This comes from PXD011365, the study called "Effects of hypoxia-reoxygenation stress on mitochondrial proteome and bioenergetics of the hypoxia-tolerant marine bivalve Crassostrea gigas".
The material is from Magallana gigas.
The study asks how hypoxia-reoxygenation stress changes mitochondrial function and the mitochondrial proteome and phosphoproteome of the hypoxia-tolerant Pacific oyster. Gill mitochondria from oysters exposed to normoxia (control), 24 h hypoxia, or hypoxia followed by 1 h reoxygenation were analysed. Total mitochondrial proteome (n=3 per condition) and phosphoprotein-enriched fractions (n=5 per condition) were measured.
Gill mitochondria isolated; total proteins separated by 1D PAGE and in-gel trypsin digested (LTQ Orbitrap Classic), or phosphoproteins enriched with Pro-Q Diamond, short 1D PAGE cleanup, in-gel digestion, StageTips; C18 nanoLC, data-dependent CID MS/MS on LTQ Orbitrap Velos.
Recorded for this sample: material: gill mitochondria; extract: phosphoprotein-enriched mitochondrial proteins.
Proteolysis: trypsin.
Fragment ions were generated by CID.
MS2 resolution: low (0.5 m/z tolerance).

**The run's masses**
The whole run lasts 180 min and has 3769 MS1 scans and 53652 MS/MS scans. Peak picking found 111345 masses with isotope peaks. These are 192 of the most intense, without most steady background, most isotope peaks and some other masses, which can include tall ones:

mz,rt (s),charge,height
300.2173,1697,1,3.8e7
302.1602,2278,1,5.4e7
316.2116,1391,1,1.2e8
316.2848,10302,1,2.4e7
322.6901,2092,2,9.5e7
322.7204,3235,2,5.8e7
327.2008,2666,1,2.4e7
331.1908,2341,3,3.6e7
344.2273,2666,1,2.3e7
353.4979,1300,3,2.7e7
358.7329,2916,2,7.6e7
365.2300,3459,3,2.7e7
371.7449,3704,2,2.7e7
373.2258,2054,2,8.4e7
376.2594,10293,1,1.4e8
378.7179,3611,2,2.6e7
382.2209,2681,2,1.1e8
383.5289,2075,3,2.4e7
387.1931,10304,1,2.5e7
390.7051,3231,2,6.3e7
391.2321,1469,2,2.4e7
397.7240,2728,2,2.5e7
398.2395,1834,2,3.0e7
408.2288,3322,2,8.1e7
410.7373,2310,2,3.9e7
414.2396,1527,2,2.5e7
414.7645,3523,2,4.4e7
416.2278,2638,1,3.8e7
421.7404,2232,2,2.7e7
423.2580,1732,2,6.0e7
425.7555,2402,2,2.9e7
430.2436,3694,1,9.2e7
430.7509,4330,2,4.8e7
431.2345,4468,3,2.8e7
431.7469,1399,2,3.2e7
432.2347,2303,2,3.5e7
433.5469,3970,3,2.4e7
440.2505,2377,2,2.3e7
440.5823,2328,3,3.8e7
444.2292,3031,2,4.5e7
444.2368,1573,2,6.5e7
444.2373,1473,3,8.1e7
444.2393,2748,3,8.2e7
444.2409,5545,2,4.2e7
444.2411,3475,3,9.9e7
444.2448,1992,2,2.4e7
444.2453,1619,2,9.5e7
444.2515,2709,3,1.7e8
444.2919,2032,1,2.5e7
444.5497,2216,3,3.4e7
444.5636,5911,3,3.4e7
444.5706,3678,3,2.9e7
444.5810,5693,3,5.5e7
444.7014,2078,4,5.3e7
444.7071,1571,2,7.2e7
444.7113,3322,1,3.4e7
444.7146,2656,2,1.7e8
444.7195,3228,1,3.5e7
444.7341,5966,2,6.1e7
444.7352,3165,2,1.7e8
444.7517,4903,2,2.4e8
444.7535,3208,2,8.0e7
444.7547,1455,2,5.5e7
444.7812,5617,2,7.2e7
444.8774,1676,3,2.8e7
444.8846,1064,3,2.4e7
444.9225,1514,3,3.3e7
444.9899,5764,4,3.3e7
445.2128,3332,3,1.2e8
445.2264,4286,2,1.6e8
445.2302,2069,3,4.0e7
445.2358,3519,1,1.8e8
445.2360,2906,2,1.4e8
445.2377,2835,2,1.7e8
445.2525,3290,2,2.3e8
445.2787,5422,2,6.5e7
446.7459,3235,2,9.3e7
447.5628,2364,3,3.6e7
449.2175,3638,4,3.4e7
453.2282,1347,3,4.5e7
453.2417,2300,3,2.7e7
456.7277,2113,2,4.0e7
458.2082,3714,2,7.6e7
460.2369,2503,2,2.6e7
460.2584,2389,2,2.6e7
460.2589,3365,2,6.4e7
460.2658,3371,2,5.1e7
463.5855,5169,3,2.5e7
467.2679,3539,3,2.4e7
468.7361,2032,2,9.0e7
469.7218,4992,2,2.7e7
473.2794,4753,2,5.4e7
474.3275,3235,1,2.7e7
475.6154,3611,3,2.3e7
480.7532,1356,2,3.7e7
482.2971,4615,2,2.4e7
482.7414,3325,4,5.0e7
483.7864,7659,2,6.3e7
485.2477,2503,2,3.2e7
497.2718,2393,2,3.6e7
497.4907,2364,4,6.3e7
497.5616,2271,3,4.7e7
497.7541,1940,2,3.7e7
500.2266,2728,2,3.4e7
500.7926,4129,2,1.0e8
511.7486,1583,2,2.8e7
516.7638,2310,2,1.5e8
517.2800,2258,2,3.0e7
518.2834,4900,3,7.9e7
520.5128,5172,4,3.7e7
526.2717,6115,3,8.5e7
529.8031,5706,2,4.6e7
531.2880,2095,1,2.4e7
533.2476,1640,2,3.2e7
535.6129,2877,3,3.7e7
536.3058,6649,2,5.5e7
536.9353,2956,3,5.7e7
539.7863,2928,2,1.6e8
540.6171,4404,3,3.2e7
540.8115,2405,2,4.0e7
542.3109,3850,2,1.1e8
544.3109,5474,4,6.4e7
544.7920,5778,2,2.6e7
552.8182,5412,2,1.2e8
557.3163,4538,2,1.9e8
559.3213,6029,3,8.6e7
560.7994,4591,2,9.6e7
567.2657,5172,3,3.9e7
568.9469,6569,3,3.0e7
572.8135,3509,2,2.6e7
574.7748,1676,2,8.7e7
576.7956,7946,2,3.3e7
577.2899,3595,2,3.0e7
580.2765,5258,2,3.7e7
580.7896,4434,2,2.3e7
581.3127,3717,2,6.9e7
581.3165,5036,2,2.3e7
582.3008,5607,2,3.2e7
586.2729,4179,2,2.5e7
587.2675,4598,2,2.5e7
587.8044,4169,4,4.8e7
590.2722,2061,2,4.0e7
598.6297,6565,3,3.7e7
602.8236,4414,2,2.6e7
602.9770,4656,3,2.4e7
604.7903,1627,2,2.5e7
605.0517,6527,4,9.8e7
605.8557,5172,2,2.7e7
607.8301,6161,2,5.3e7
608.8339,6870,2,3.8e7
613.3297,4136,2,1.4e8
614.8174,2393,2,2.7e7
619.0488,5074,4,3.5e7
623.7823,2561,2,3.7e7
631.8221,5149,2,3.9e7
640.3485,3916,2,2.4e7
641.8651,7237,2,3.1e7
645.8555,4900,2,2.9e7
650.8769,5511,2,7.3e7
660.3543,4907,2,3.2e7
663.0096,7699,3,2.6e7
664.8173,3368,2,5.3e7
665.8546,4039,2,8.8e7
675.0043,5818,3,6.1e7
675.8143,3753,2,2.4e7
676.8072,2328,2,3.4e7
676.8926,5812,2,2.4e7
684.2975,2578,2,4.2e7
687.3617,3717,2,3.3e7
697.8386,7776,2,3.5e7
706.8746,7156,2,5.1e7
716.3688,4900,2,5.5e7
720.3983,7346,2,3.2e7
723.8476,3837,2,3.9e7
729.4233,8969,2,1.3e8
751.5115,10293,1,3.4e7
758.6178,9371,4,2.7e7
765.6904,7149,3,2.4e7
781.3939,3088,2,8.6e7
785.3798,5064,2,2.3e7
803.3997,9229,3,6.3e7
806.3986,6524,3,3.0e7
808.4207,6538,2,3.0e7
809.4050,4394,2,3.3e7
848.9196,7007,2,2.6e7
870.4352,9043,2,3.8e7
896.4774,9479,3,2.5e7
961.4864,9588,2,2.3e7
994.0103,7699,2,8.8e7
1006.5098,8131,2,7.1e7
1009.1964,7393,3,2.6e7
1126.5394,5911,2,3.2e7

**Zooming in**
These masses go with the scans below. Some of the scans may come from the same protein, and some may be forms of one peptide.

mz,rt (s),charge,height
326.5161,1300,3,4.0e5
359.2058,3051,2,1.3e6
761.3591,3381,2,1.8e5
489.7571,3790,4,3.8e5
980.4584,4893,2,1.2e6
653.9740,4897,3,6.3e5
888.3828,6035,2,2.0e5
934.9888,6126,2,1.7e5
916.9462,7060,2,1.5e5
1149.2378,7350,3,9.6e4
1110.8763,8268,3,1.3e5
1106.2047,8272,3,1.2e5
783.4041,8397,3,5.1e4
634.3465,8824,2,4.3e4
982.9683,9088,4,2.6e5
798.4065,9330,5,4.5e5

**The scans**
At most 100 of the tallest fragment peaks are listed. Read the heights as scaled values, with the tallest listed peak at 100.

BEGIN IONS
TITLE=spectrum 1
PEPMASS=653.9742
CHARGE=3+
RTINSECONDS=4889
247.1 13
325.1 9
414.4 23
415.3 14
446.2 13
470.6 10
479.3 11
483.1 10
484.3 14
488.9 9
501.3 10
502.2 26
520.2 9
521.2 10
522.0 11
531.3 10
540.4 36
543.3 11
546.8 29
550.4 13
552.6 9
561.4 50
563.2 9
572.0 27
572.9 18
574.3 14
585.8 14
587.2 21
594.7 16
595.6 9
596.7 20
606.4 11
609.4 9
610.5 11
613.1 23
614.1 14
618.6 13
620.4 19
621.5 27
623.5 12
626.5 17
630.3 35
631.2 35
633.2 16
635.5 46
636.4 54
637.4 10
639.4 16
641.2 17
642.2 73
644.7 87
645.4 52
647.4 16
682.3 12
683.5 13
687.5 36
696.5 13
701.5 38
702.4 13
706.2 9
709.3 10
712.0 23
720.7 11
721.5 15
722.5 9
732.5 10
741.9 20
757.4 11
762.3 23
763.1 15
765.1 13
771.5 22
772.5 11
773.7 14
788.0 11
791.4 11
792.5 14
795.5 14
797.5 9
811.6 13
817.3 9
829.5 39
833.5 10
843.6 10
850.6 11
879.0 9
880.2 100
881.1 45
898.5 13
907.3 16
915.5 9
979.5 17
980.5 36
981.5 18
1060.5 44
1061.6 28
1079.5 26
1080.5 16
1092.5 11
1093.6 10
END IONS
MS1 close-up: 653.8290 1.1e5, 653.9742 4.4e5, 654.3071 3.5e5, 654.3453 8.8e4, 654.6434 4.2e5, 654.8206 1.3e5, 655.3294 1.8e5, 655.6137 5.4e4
Peak assignments: 414.4 [y4+]; 543.3 [y5+ +E]; 644.7 [y6+ +T]; 701.5 [y7+ +G]; 829.5 [y9+ +GA]; 479.3 [y10++ +Q]; 771.5 [y15++]; 520.2 [b5+]; 817.3 [b8+ +EPA]; 630.3 [b12++]; 502.2 [b9++ or b5-H2O+]; 702.4 [y7+ isotope]
Proposed peptide: ESAMTEPAWQGAGTEPGLK - 0.99
Source protein: Actin-modulator (CGI_10002689, K1PE57, Magallana gigas)

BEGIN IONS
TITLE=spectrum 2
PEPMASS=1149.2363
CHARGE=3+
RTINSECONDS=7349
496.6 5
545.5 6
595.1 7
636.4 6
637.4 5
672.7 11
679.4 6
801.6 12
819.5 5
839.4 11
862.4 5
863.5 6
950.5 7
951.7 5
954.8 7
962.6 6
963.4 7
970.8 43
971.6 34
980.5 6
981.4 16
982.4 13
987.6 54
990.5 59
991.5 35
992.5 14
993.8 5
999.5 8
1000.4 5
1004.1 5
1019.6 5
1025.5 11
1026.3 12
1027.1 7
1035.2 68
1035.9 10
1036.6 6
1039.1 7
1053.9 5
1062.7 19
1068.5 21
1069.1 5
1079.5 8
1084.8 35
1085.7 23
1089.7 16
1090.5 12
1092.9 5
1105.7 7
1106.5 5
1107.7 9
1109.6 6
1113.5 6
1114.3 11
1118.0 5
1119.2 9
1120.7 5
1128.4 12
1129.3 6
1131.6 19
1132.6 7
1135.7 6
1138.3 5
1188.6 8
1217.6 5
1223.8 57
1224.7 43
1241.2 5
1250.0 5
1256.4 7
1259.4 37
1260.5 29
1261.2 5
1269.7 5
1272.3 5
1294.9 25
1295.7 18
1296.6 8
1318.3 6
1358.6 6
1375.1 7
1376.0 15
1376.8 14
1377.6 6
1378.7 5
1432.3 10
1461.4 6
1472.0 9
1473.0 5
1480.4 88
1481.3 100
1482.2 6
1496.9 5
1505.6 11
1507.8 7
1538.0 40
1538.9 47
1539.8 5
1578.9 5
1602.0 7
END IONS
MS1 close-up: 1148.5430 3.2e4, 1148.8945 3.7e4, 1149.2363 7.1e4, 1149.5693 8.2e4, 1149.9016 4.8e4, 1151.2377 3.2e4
Peak assignments: 636.4 [y5+]; 990.5 [y8+ +PQE]; 1089.7 [y9+ +V]; 1188.6 [y10+ +V]; 801.6 [y15++]; 970.8 [y18++ +PIQ]; 1035.2 [y19++ +E]; 1084.8 [y20++ +V]; 1223.8 [y22++ +FM]; 1259.4 [y23++ +A]; 1294.9 [y24++ +A]; 1480.4 [y27++ +PNC(+57.02)]; 987.6 [y27+++]; 1538.0 [y28++ +D]; 1025.5 [y28+++]; 1068.5 [y29+++ +Q]; 999.5 [b9+]; 1505.6 [b13+]; 1079.5 [b20++]; 1269.7 [y11-H2O+]; 839.4 [b7-H2O+]; 1358.6 [b12-H2O+]; 981.4 [b9-H2O+ or y27-H2O+++]; 991.5 [y8+ isotope]; 1000.4 [b9+ isotope]; 1090.5 [y9+ isotope]
Proposed peptide: ELQDPNC(+57.02)AAFMVEPIQGEAGVVVPQEGYLRK as its M+1 isotope - 0.98
Source protein: Ornithine aminotransferase (A0A8W8IR71, Magallana gigas)

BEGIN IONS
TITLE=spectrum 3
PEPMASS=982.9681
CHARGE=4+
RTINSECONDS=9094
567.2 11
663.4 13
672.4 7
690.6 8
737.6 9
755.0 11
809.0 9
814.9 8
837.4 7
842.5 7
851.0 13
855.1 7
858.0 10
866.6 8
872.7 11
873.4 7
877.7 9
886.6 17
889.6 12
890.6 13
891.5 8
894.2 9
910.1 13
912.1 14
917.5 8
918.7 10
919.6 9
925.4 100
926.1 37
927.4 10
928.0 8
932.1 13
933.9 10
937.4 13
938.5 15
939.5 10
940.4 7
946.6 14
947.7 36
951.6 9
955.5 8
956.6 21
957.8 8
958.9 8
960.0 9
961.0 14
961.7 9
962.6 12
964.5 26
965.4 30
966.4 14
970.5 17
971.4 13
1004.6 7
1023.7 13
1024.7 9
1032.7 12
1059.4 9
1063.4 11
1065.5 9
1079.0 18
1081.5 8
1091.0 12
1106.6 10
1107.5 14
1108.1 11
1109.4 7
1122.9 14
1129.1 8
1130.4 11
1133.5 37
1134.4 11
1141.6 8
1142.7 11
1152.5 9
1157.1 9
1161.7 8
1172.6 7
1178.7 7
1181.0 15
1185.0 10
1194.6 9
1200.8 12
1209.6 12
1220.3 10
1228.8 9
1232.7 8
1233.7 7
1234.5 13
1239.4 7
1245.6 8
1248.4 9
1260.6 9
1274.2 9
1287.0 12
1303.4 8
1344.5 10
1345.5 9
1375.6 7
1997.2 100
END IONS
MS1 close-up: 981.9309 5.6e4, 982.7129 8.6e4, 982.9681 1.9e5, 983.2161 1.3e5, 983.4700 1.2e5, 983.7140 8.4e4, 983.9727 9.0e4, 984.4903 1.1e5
Peak assignments: 873.4 [y8+]; 1133.5 [y10+ +PY]; 1232.7 [y11+ +V]; 1079.0 [y19++]; 1107.5 [y20++ +G]; 1181.0 [y21++ +F]; 1209.6 [y22++ +G]; 1274.2 [y23++ +E]; 947.7 [b10+]; 886.6 [b18++]; 1248.4 [b24++]; 926.1 [b19-H2O++]; 1239.4 [b24-H2O++]; 1134.4 [y10+ isotope]; 1233.7 [y11+ isotope]
Proposed peptide: TLAAISSSTDPSSYEGFGPYM(+15.99)PGYSLVPYNDLAALEK as its M+1 isotope - 0.90
Source protein: Ornithine aminotransferase (A0A8W8IR71, Magallana gigas)

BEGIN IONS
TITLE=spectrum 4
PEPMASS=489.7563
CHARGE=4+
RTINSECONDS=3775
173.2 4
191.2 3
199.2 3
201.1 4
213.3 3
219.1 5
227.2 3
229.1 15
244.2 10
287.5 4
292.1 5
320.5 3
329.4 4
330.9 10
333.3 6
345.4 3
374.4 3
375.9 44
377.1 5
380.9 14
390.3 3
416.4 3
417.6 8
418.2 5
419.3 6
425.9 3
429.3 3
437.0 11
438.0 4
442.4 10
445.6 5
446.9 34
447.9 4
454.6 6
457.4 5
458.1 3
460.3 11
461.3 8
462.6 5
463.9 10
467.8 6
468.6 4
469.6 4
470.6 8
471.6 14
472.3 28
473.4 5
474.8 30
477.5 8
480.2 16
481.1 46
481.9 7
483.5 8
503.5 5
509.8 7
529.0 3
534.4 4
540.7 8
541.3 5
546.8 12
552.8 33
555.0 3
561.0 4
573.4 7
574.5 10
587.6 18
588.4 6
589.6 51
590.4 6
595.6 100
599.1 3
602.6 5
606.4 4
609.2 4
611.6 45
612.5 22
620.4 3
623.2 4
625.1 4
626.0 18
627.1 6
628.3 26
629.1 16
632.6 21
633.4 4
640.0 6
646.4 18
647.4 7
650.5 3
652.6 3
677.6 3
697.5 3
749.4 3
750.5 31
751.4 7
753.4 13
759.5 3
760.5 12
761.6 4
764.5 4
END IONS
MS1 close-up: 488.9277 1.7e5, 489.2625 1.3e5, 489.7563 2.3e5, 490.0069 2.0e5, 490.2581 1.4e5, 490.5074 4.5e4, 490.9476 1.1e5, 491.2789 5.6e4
Peak assignments: -
Proposed peptide: no peptide assigned

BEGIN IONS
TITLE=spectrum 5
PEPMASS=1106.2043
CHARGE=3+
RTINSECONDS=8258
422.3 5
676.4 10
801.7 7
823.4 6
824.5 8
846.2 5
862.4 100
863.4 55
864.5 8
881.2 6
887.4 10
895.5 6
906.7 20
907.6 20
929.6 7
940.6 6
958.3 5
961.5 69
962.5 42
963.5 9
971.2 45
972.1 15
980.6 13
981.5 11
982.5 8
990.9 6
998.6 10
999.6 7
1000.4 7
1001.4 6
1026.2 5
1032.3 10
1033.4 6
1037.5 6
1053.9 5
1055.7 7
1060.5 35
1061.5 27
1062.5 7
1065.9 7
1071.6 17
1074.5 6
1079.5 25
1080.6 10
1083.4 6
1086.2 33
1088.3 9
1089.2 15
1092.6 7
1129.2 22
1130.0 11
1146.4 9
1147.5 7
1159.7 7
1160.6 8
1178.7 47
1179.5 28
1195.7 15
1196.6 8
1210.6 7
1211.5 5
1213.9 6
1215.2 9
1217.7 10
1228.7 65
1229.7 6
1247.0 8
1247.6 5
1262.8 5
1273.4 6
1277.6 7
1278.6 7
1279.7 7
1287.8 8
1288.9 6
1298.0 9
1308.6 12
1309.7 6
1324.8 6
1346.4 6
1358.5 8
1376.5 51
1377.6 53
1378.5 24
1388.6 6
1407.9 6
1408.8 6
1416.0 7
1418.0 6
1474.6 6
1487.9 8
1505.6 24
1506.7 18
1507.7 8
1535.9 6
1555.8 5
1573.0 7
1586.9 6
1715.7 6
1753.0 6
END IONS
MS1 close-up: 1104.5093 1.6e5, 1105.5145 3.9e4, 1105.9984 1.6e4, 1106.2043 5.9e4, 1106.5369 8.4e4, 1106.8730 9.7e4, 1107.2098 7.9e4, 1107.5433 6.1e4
Peak assignments: 862.4 [y7+]; 961.5 [y8+ +V]; 1060.5 [y9+ +V]; 1287.8 [y12+ +AGV]; 906.7 [y17++]; 971.2 [y18++ +E]; 1086.2 [y20++ +MV]; 1146.4 [b10+]; 1277.6 [b11+ +M]; 1376.5 [b12+ +V]; 1505.6 [b13+ +E]; 1715.7 [b15+ +PI]; 1079.5 [b20++]; 1129.2 [b21++ +V]; 1178.7 [b22++ +V]; 1358.5 [b12-H2O+]; 863.4 [y7+ isotope]; 962.5 [y8+ isotope]; 1061.5 [y9+ isotope]; 1147.5 [b10+ isotope]; 1288.9 [y12+ isotope]; 1377.6 [b12+ isotope]; 1506.7 [b13+ isotope]
Proposed peptide: ELQDPNC(+57.02)AAFMVEPIQGEAGVVVPQEGYLR - 0.90
Source protein: Ornithine aminotransferase (A0A8W8IR71, Magallana gigas)

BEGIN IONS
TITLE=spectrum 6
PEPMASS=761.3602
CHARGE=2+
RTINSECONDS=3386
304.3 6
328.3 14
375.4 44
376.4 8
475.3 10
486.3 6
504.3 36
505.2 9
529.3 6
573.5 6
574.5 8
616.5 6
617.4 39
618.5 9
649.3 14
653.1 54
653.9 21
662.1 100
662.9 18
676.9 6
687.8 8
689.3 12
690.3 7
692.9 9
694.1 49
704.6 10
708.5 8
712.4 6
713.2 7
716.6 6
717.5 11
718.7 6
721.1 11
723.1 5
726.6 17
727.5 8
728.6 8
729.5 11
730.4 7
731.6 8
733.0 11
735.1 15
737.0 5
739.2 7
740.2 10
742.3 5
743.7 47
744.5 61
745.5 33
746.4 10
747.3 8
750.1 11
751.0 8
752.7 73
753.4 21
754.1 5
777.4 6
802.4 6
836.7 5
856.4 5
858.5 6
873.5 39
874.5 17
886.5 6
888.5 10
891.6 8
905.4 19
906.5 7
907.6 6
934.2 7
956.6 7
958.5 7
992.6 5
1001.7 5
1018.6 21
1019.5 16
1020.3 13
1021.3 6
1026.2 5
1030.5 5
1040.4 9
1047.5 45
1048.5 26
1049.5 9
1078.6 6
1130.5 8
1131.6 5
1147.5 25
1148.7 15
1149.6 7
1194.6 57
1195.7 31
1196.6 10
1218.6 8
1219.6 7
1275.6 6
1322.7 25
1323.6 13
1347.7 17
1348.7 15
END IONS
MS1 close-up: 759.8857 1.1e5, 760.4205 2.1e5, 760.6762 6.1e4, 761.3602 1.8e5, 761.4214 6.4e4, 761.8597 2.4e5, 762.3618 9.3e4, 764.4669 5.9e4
Peak assignments: 304.3 [y2+ +ER]; 375.4 [y3+ +A]; 504.3 [y4+ +E]; 617.4 [y5+ +L]; 745.5 [y6+ +Q]; 873.5 [y7+ +Q]; 1047.5 [y8+ +C(+71.04)]; 1194.6 [y9+ +F]; 1322.7 [y10+ +Q]; 662.1 [y10++]; 328.3 [b3+ +AQQ]; 475.3 [b4+ +F]; 649.3 [b5+ +C(+71.04)]; 777.4 [b6+ +Q]; 905.4 [b7+ +Q]; 1018.6 [b8+ +L]; 1147.5 [b9+ +E]; 1218.6 [b10+ +A]; 1347.7 [b11+ +E]; 486.3 [y4-H2O+]; 856.4 [y7-NH3+]; 1030.5 [y8-NH3+]; 888.5 [b7-NH3+]; 1130.5 [b9-NH3+]; 752.7 [parent-H2O++]; 376.4 [y3+ isotope]; 505.2 [y4+ isotope]; 618.5 [y5+ isotope]; 746.4 [y6+ isotope]; 874.5 [y7+ isotope]; 906.5 [b7+ isotope]; 1019.5 [b8+ isotope]; 1048.5 [y8+ isotope]; 1131.6 [b9-NH3+ isotope]; 1148.7 [b9+ isotope]; 1195.7 [y9+ isotope]; 1219.6 [b10+ isotope]; 1323.6 [y10+ isotope]; 1348.7 [b11+ isotope]
Proposed peptide: AQQFC(+71.04)QQLEAER - 0.90
Source protein: Actin-modulator (CGI_10002689, K1PE57, Magallana gigas)

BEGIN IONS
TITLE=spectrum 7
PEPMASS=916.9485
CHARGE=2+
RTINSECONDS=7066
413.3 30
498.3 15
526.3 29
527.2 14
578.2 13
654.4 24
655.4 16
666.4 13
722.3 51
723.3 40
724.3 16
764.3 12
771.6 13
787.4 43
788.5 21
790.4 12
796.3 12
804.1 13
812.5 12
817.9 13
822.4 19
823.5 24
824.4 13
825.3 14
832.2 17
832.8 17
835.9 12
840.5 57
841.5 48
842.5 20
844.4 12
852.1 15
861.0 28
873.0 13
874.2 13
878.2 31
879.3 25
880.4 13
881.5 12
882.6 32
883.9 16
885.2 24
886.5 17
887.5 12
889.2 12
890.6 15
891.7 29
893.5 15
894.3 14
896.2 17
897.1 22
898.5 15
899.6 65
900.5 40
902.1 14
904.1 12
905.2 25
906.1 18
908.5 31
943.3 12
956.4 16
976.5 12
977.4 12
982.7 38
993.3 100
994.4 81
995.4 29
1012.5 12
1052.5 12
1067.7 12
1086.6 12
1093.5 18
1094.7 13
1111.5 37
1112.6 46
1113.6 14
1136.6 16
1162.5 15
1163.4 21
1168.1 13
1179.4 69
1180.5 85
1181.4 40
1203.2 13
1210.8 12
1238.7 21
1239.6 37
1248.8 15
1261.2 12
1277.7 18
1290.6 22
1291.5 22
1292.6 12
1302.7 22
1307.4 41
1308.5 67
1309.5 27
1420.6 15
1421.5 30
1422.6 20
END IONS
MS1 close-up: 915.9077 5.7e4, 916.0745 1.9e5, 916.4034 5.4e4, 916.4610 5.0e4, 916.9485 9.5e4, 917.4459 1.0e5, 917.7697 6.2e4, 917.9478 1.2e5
Peak assignments: 578.2 [y5+]; 722.3 [y7+ +GS]; 878.2 [y9+ +GV]; 993.3 [y10+ +N(+0.98)]; 1179.4 [y11+ +W]; 1307.4 [y12+ +Q]; 1420.6 [y13+ +I]; 413.3 [b4+]; 526.3 [b5+ +I]; 840.5 [b7+ +QW]; 1012.5 [b9+ +N(+0.98)G]; 1111.5 [b10+ +V]; 822.4 [b7-H2O+]; 1093.5 [b10-H2O+]; 498.3 [a5+]; 812.5 [a7+]; 654.4 [b6+ or y12++]; 994.4 [y10+ isotope]; 1094.7 [b10-H2O+ isotope]
Proposed peptide: GLEIIQWN(+0.98)GVGSNGMEK - 0.90
Source protein: Actin-modulator (CGI_10002689, K1PE57, Magallana gigas)

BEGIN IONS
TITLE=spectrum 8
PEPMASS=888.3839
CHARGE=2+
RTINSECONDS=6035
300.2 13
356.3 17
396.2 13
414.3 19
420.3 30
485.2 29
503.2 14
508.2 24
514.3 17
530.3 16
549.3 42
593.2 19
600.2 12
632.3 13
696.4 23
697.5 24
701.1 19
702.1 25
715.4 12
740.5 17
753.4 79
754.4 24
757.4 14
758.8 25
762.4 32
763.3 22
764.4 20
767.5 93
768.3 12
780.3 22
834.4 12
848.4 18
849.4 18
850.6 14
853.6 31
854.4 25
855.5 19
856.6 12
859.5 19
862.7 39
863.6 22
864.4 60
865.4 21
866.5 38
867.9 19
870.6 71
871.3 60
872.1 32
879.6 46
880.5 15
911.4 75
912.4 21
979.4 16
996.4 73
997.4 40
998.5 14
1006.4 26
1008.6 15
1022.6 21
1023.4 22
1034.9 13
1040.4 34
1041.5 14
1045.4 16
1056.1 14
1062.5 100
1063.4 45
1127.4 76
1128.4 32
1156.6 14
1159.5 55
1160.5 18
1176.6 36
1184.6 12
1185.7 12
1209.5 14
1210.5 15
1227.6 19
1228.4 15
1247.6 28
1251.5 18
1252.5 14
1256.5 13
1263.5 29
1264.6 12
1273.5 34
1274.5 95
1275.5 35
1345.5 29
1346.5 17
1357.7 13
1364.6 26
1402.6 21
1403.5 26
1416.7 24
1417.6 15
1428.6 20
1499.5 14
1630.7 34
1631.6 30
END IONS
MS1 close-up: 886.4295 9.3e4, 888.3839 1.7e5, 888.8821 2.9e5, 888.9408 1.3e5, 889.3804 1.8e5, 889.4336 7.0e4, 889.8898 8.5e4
Peak assignments: 420.3 [y3+ +C(+57.02)LK]; 549.3 [y4+ +E]; 696.4 [y5+ +F]; 753.4 [y6+ +G]; 996.4 [y8+ +DQ]; 1159.5 [y9+ +Y]; 1273.5 [y10+ +N]; 1402.6 [y11+ +E]; 767.5 [y12++ +M]; 503.2 [b4+]; 780.3 [b6+ +NY]; 1023.4 [b8+ +DQ]; 1227.6 [b10+ +GF]; 1256.5 [y10-NH3+]; 485.2 [b4-H2O+]; 600.2 [b5-NH3+]; 1006.4 [b8-NH3+]; 1209.5 [b10-H2O+]; 1210.5 [b10-NH3+]; 1499.5 [b12-NH3+]; 879.6 [parent-H2O++]; 754.4 [y6+ isotope]; 997.4 [y8+ isotope]; 1160.5 [y9+ isotope]; 1228.4 [b10+ isotope]
Proposed peptide: EIMENYDQGFEC(+57.02)LK - 0.99
Source protein: Uncharacterized protein (A0A8W8JTX1, Magallana gigas)

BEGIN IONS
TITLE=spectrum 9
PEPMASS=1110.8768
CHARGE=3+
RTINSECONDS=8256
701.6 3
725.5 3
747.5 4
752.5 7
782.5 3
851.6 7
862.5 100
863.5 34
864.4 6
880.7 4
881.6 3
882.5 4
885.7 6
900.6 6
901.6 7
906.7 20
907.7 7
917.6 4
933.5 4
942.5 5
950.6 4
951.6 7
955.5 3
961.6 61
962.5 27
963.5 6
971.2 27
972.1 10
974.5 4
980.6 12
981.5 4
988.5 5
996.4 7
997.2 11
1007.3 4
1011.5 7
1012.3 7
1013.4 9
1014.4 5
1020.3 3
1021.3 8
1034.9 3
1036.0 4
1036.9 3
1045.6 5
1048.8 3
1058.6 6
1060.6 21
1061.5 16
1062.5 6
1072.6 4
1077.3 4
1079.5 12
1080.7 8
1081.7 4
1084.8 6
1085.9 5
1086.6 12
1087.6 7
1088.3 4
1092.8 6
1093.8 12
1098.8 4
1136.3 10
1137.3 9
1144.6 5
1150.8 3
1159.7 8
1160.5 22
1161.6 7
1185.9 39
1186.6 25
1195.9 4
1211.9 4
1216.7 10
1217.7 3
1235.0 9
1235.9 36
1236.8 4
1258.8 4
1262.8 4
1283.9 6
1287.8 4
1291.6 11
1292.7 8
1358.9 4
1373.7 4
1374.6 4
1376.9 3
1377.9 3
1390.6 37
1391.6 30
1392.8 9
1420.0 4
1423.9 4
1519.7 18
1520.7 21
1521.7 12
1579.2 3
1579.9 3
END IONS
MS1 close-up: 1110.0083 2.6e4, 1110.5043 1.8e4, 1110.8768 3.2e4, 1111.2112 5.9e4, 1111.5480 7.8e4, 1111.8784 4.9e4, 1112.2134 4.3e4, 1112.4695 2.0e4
Peak assignments: 862.5 [y7+]; 961.6 [y8+ +V]; 1060.6 [y9+ +V]; 1216.7 [y11+ +GV]; 1287.8 [y12+ +A]; 906.7 [y17++]; 971.2 [y18++ +E]; 1013.4 [b9+]; 1160.5 [b10+ +F]; 1291.6 [b11+ +M]; 1390.6 [b12+ +V]; 1519.7 [b13+ +E]; 1136.3 [b21++]; 1185.9 [b22++ +V]; 1235.0 [b23++ +V]; 996.4 [b9-NH3+]; 863.5 [y7+ isotope]; 962.5 [y8+ isotope]; 1014.4 [b9+ isotope]; 1061.5 [y9+ isotope]; 1161.6 [b10+ isotope]; 1217.7 [y11+ isotope]; 1292.7 [b11+ isotope]; 1391.6 [b12+ isotope]; 1520.7 [b13+ isotope]
Proposed peptide: ELQD(+14.02)PNC(+57.02)AAFMVEPIQGEAGVVVPQEGYLR - 0.20 or E(+14.02)LQDPNC(+57.02)AAFMVEPIQGEAGVVVPQEGYLR - 0.15 or something else - 0.65
Localization is not certain.
Source protein: Ornithine aminotransferase (A0A8W8IR71, Magallana gigas), if the peptide is right

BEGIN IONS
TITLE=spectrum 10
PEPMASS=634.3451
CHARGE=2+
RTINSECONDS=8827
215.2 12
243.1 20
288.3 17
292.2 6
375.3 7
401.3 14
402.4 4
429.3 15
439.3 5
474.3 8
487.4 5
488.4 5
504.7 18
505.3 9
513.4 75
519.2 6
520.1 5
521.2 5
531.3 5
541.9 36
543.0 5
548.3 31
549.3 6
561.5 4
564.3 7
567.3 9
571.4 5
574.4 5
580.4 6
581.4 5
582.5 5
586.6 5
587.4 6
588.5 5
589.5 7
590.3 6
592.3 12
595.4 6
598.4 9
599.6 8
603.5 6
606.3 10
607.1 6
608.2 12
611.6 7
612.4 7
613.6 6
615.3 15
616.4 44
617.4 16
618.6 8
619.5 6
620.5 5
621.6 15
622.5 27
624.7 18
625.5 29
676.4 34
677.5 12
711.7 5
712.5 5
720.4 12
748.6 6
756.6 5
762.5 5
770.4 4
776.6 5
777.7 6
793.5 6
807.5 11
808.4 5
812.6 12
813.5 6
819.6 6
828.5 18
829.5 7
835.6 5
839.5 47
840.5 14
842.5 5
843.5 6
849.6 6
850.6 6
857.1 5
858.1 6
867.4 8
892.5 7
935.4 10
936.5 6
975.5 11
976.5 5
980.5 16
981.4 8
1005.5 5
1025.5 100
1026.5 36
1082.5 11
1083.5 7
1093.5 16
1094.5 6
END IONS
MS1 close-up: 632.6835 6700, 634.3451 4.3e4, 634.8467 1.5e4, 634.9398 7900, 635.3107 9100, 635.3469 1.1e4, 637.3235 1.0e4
Peak assignments: 288.3 [y2+ +IR]; 401.3 [y3+ +L]; 548.3 [y4+ +F]; 676.4 [y5+ +Q]; 839.5 [y6+ +Y]; 1025.5 [y7+ +W]; 513.4 [y7++]; 243.1 [b2+ +LE]; 429.3 [b3+ +W]; 592.3 [b4+ +Y]; 720.4 [b5+ +Q]; 867.4 [b6+ +F]; 980.5 [b7+ +L]; 1093.5 [b8+ +I]; 215.2 [a2+]; 564.3 [a4+]; 625.5 [parent-H2O++]; 402.4 [y3+ isotope]; 549.3 [y4+ isotope]; 677.5 [y5+ isotope]; 840.5 [y6+ isotope]; 981.4 [b7+ isotope]; 1026.5 [y7+ isotope]; 1094.5 [b8+ isotope]
Proposed peptide: LEWYQFLIR - 0.99
Source protein: Arf-GAP with Rho-GAP domain, ANK repeat and PH domain-containing protein 2 (CGI_10015741, K1QXN2, Magallana gigas)

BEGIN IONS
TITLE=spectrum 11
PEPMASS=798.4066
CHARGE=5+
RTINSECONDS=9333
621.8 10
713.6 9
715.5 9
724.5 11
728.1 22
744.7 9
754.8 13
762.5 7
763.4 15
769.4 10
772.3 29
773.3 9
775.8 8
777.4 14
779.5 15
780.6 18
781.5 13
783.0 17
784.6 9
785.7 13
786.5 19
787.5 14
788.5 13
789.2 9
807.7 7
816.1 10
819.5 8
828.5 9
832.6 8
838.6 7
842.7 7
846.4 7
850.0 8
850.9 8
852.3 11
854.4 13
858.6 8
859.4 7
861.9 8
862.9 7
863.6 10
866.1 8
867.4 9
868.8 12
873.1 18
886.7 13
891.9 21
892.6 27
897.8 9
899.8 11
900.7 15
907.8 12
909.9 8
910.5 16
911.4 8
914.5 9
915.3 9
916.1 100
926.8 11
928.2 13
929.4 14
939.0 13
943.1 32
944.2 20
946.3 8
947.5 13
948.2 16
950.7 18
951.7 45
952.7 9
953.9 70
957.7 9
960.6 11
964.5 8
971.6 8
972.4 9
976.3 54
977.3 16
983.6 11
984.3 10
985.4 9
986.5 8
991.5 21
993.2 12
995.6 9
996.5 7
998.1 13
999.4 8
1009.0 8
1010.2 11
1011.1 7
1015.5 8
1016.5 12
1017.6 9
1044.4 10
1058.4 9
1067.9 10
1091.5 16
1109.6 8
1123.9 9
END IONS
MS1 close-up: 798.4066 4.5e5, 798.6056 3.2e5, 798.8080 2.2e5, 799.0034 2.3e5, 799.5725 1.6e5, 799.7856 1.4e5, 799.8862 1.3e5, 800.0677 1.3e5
Peak assignments: 916.1 [y26+++]; 953.9 [y27+++ +L]; 858.6 [b9+]; 1016.5 [b11+ +SA]; 951.7 [b19++]; 1017.6 [b11+ isotope]
Proposed peptide: ALSGGIYPVSAILANDEVMLTIKPGEHGSTYGGNPLGC(+57.02)K as its M+1 isotope - 0.25 or something else - 0.75
Source protein: Ornithine aminotransferase (A0A8W8IR71, Magallana gigas), if the peptide is right

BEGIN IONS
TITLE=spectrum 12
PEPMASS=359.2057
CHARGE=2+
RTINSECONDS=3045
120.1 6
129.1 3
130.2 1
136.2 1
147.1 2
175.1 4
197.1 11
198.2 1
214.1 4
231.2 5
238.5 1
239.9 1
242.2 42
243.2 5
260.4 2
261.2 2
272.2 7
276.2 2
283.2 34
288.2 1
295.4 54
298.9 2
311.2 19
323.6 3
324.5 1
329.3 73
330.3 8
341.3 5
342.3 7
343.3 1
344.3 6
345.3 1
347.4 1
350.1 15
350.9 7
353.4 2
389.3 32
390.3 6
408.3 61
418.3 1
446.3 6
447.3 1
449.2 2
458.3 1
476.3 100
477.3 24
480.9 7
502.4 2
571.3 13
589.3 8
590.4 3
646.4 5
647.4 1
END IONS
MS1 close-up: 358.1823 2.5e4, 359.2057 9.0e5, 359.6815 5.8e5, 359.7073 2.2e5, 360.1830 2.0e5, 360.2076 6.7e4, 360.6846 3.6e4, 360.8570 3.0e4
Peak assignments: 175.1 [y1+ +R]; 272.2 [y2+ +P]; 329.3 [y3+ +G]; 476.3 [y4+ +F]; 589.3 [y5+ +L]; 295.4 [y5++]; 646.4 [y6+ +G]; 129.1 [b2+ +AG]; 242.2 [b3+ +L]; 389.3 [b4+ +F]; 446.3 [b5+ +G]; 311.2 [y3-H2O+]; 571.3 [y5-H2O+]; 214.1 [a3+]; 350.1 [parent-H2O++]; 120.1 [immonium F]; 390.3 [b4+ isotope]; 447.3 [b5+ isotope]; 477.3 [y4+ isotope]; 590.4 [y5+ isotope]; 647.4 [y6+ isotope]
Proposed peptide: AGLFGPR - 0.99
Source protein: prostaglandin-endoperoxide synthase (A0A8W8KXE9, Magallana gigas)

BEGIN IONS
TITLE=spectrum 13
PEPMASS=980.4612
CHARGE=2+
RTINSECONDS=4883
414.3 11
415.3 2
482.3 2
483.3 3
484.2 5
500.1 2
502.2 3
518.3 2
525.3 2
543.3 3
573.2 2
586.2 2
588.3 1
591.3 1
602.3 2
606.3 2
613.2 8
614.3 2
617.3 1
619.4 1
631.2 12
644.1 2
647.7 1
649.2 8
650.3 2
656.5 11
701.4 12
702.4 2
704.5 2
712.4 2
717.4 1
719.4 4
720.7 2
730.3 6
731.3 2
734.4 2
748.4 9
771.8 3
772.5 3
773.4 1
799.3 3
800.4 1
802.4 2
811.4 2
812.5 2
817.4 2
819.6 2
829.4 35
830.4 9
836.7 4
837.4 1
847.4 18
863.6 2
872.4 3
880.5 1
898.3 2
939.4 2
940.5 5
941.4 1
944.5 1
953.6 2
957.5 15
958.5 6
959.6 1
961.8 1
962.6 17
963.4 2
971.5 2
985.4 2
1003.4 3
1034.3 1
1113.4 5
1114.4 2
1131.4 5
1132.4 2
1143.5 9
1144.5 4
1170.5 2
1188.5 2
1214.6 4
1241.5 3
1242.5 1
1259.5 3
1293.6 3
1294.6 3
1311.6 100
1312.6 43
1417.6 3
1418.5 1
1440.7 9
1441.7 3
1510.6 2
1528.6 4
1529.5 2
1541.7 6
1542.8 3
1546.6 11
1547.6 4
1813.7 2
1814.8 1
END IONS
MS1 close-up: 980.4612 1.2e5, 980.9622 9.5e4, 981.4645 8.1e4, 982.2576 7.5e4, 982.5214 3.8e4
The same neutral mass as scan 1, at another charge and at about the same time. The peaks in common include that scan's b8+, y4+, y5+, y7+ and y9+.
Peak assignments: 414.3 [y4+]; 543.3 [y5+ +E]; 701.4 [y7+ +GT]; 772.5 [y8+ +A]; 829.4 [y9+ +G]; 957.5 [y10+ +Q]; 1143.5 [y11+ +W]; 1214.6 [y12+ +A]; 1311.6 [y13+ +P]; 656.5 [y13++]; 1440.7 [y14+ +E]; 1541.7 [y15+ +T]; 872.4 [y17++ +AM]; 649.2 [b6+]; 817.4 [b8+ +PA]; 1003.4 [b9+ +W]; 1131.4 [b10+ +Q]; 1259.5 [b12+ +GA]; 1417.6 [b14+ +GT]; 1546.6 [b15+ +E]; 1813.7 [b18+ +PGL]; 811.4 [y9-H2O+]; 940.5 [y10-NH3+]; 1293.6 [y13-H2O+]; 1294.6 [y13-NH3+]; 502.2 [b5-H2O+]; 631.2 [b6-H2O+]; 799.3 [b8-H2O+]; 1113.4 [b10-H2O+]; 1241.5 [b12-H2O+]; 1528.6 [b15-H2O+]; 650.3 [b6+ isotope]; 702.4 [y7+ isotope]; 773.4 [y8+ isotope]; 800.4 [b8-H2O+ isotope]; 830.4 [y9+ isotope]; 941.4 [y10-NH3+ isotope]; 958.5 [y10+ isotope]; 1132.4 [b10+ isotope]; 1144.5 [y11+ isotope]; 1312.6 [y13+ isotope]; 1418.5 [b14+ isotope]; 1441.7 [y14+ isotope]; 1542.8 [y15+ isotope]; 1547.6 [b15+ isotope]; 1814.8 [b18+ isotope]
Proposed peptide: ESAMTEPAWQGAGTEPGLK - 0.99
Source protein: Actin-modulator (CGI_10002689, K1PE57, Magallana gigas)

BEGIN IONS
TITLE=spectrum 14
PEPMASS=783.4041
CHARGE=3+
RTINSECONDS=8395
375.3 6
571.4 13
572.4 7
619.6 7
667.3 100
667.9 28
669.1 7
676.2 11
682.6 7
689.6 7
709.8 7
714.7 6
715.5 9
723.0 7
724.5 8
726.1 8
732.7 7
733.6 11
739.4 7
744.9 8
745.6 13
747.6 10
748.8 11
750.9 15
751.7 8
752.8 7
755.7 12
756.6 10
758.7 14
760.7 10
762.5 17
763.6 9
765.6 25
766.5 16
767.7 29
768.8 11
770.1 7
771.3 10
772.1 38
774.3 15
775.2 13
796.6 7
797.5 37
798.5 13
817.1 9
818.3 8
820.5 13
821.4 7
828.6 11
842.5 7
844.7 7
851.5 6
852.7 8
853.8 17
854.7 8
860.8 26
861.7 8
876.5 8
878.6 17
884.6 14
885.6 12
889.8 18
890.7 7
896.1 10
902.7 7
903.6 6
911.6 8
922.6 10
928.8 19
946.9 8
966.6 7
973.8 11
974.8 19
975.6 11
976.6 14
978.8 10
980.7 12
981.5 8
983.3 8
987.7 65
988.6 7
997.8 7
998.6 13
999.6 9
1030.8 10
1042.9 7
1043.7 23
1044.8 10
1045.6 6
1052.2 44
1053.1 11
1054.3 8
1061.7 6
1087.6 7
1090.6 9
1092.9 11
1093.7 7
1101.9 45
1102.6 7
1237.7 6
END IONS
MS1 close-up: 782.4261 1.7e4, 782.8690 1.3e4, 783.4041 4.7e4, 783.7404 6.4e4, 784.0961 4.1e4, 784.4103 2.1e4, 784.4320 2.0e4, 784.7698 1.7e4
Peak assignments: 375.3 [y3+ +EVK]; 571.4 [y5+ +PV]; 797.5 [y7+ +PE]; 884.6 [y8+ +S]; 998.6 [y9+ +N]; 715.5 [b7+]; 828.6 [b8+ +L]; 1090.6 [b10+ +FD]; 1237.7 [b11+ +F]; 619.6 [b11++]; 676.2 [b12++ +L]; 889.8 [b16++]; 987.7 [b18++ +PV]; 1052.2 [b19++ +E]; 1101.9 [b20++ +V]; 667.3 [b12-H2O++]; 572.4 [y5+ isotope]; 798.5 [y7+ isotope]; 999.6 [y9+ isotope]
Proposed peptide: KIDTDAALFDFLNSPEPVEVK - 0.99
Source protein: Golgin-84 (A0A8W8I5X6, Magallana gigas)

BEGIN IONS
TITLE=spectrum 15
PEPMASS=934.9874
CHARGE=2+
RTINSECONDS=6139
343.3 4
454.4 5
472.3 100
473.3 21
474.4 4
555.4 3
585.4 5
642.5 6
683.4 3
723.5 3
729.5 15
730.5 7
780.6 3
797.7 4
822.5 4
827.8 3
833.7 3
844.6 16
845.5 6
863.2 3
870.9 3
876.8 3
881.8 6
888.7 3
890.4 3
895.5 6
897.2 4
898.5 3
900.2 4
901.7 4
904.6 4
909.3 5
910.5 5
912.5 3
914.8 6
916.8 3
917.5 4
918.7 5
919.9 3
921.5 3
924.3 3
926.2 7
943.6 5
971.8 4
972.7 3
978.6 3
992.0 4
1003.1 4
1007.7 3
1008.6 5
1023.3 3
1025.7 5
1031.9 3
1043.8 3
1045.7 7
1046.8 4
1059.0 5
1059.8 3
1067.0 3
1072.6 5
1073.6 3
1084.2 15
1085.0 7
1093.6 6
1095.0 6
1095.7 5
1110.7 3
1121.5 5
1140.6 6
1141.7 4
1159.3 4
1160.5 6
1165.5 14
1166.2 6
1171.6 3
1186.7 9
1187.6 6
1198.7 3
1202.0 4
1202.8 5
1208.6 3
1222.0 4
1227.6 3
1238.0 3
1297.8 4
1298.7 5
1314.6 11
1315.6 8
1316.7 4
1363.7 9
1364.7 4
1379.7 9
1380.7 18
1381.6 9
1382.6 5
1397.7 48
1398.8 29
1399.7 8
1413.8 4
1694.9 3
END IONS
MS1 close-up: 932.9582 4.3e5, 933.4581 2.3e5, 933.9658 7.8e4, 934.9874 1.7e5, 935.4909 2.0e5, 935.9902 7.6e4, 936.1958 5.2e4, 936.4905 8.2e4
Peak assignments: 472.3 [y4+]; 585.4 [y5+ +I]; 642.5 [y6+ +G]; 729.5 [y7+ +S]; 844.6 [y8+ +D]; 1072.6 [y10+ +EV]; 1186.7 [y11+ +N]; 1314.6 [y12+ +Q]; 1413.8 [y13+ +V]; 343.3 [b3+ +LND]; 555.4 [b5+ +LV]; 683.4 [b6+ +Q]; 1140.6 [b10+]; 1227.6 [b11+ +S]; 1397.7 [b13+ +GI]; 1694.9 [b16+ +PLS]; 454.4 [y4-H2O+]; 1008.6 [b9-NH3+]; 1379.7 [b13-H2O+]; 1380.7 [b13-NH3+]; 898.5 [a8+]; 473.3 [y4+ isotope]; 730.5 [y7+ isotope]; 845.5 [y8+ isotope]; 1073.6 [y10+ isotope]; 1141.7 [b10+ isotope]; 1187.6 [y11+ isotope]; 1315.6 [y12+ isotope]; 1381.6 [b13-NH3+ isotope]; 1398.8 [b13+ isotope]
Proposed peptide: LNDLVQNEVDSGIPLSR - 0.99
Source protein: palmitoyl-protein hydrolase (CGI_10004483, K1PXL1, Magallana gigas)

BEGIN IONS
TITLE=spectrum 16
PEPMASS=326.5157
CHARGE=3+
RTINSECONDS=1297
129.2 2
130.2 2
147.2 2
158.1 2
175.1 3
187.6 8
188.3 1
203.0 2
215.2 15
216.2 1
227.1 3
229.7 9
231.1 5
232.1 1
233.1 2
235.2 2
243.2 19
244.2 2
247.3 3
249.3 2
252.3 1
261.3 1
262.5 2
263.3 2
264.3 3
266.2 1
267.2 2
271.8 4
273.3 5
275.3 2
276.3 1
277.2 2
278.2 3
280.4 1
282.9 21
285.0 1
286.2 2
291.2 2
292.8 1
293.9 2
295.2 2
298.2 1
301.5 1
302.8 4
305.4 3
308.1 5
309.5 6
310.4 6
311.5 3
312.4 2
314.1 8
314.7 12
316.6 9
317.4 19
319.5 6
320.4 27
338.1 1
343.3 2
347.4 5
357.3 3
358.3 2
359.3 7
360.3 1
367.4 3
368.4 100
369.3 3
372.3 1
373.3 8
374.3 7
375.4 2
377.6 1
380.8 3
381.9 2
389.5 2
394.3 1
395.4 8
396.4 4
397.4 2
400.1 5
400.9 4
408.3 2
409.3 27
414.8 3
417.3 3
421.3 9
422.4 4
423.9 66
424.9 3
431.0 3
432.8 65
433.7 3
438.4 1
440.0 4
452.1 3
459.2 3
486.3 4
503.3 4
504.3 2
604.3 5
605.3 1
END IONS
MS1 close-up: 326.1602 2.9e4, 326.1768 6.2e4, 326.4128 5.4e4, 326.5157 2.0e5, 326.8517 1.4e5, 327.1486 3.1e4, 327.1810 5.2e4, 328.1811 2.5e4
Peak assignments: 275.3 [y2+ +KK]; 503.3 [y4+ +EV]; 368.4 [y6++ +MT]; 432.8 [y7++ +E]; 243.2 [b2+ +IE]; 423.9 [y7-H2O++]; 215.2 [a2+]; 187.6 [y3++ or b3++]; 504.3 [y4+ isotope]
Proposed peptide: IEMTEVKK - 0.99
Source protein: Actin-modulator (CGI_10002689, K1PE57, Magallana gigas)

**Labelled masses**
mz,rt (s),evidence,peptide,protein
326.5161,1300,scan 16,IEMTEVKK,Actin-modulator (K1PE57)
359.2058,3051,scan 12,AGLFGPR,prostaglandin-endoperoxide synthase (A0A8W8KXE9)
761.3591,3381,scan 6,AQQFC(+71.04)QQLEAER,Actin-modulator (K1PE57)
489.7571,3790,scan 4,unlabelled,-
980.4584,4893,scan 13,ESAMTEPAWQGAGTEPGLK,Actin-modulator (K1PE57)
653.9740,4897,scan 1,ESAMTEPAWQGAGTEPGLK,Actin-modulator (K1PE57)
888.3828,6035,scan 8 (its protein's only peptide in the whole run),EIMENYDQGFEC(+57.02)LK,Uncharacterized protein (A0A8W8JTX1) (rests on one peptide)
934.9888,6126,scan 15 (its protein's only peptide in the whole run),LNDLVQNEVDSGIPLSR,palmitoyl-protein hydrolase (K1PXL1) (rests on one peptide)
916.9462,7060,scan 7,GLEIIQWN(+0.98)GVGSNGMEK,Actin-modulator (K1PE57)
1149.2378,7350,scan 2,ELQDPNC(+57.02)AAFMVEPIQGEAGVVVPQEGYLRK as its M+1 isotope,Ornithine aminotransferase (A0A8W8IR71)
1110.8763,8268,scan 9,ELQD(+14.02)PNC(+57.02)AAFMVEPIQGEAGVVVPQEGYLR (only a guess),"Ornithine aminotransferase (A0A8W8IR71), if the peptide is right"
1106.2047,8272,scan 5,ELQDPNC(+57.02)AAFMVEPIQGEAGVVVPQEGYLR,Ornithine aminotransferase (A0A8W8IR71)
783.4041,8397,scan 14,KIDTDAALFDFLNSPEPVEVK,Golgin-84 (A0A8W8I5X6)
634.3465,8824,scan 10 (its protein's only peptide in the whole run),LEWYQFLIR,"Arf-GAP with Rho-GAP domain, ANK repeat and PH domain-containing protein 2 (K1QXN2) (rests on one peptide)"
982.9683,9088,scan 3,TLAAISSSTDPSSYEGFGPYM(+15.99)PGYSLVPYNDLAALEK as its M+1 isotope,Ornithine aminotransferase (A0A8W8IR71)
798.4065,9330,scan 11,ALSGGIYPVSAILANDEVMLTIKPGEHGSTYGGNPLGC(+57.02)K as its M+1 isotope (only a guess),"Ornithine aminotransferase (A0A8W8IR71), if the peptide is right"

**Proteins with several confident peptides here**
- Scans 1, 6, 7, 13 and 16: 4 peptides of Actin-modulator (CGI_10002689, K1PE57, Magallana gigas). These scans cover residues 31-49, 201-217, 220-231 and 282-289 of its 330 residues.
- Scans 2, 3 and 5: 3 peptides of Ornithine aminotransferase (A0A8W8IR71, Magallana gigas). These scans cover residues 206-273 of its 462 residues. Scans 9 and 11 may belong here too.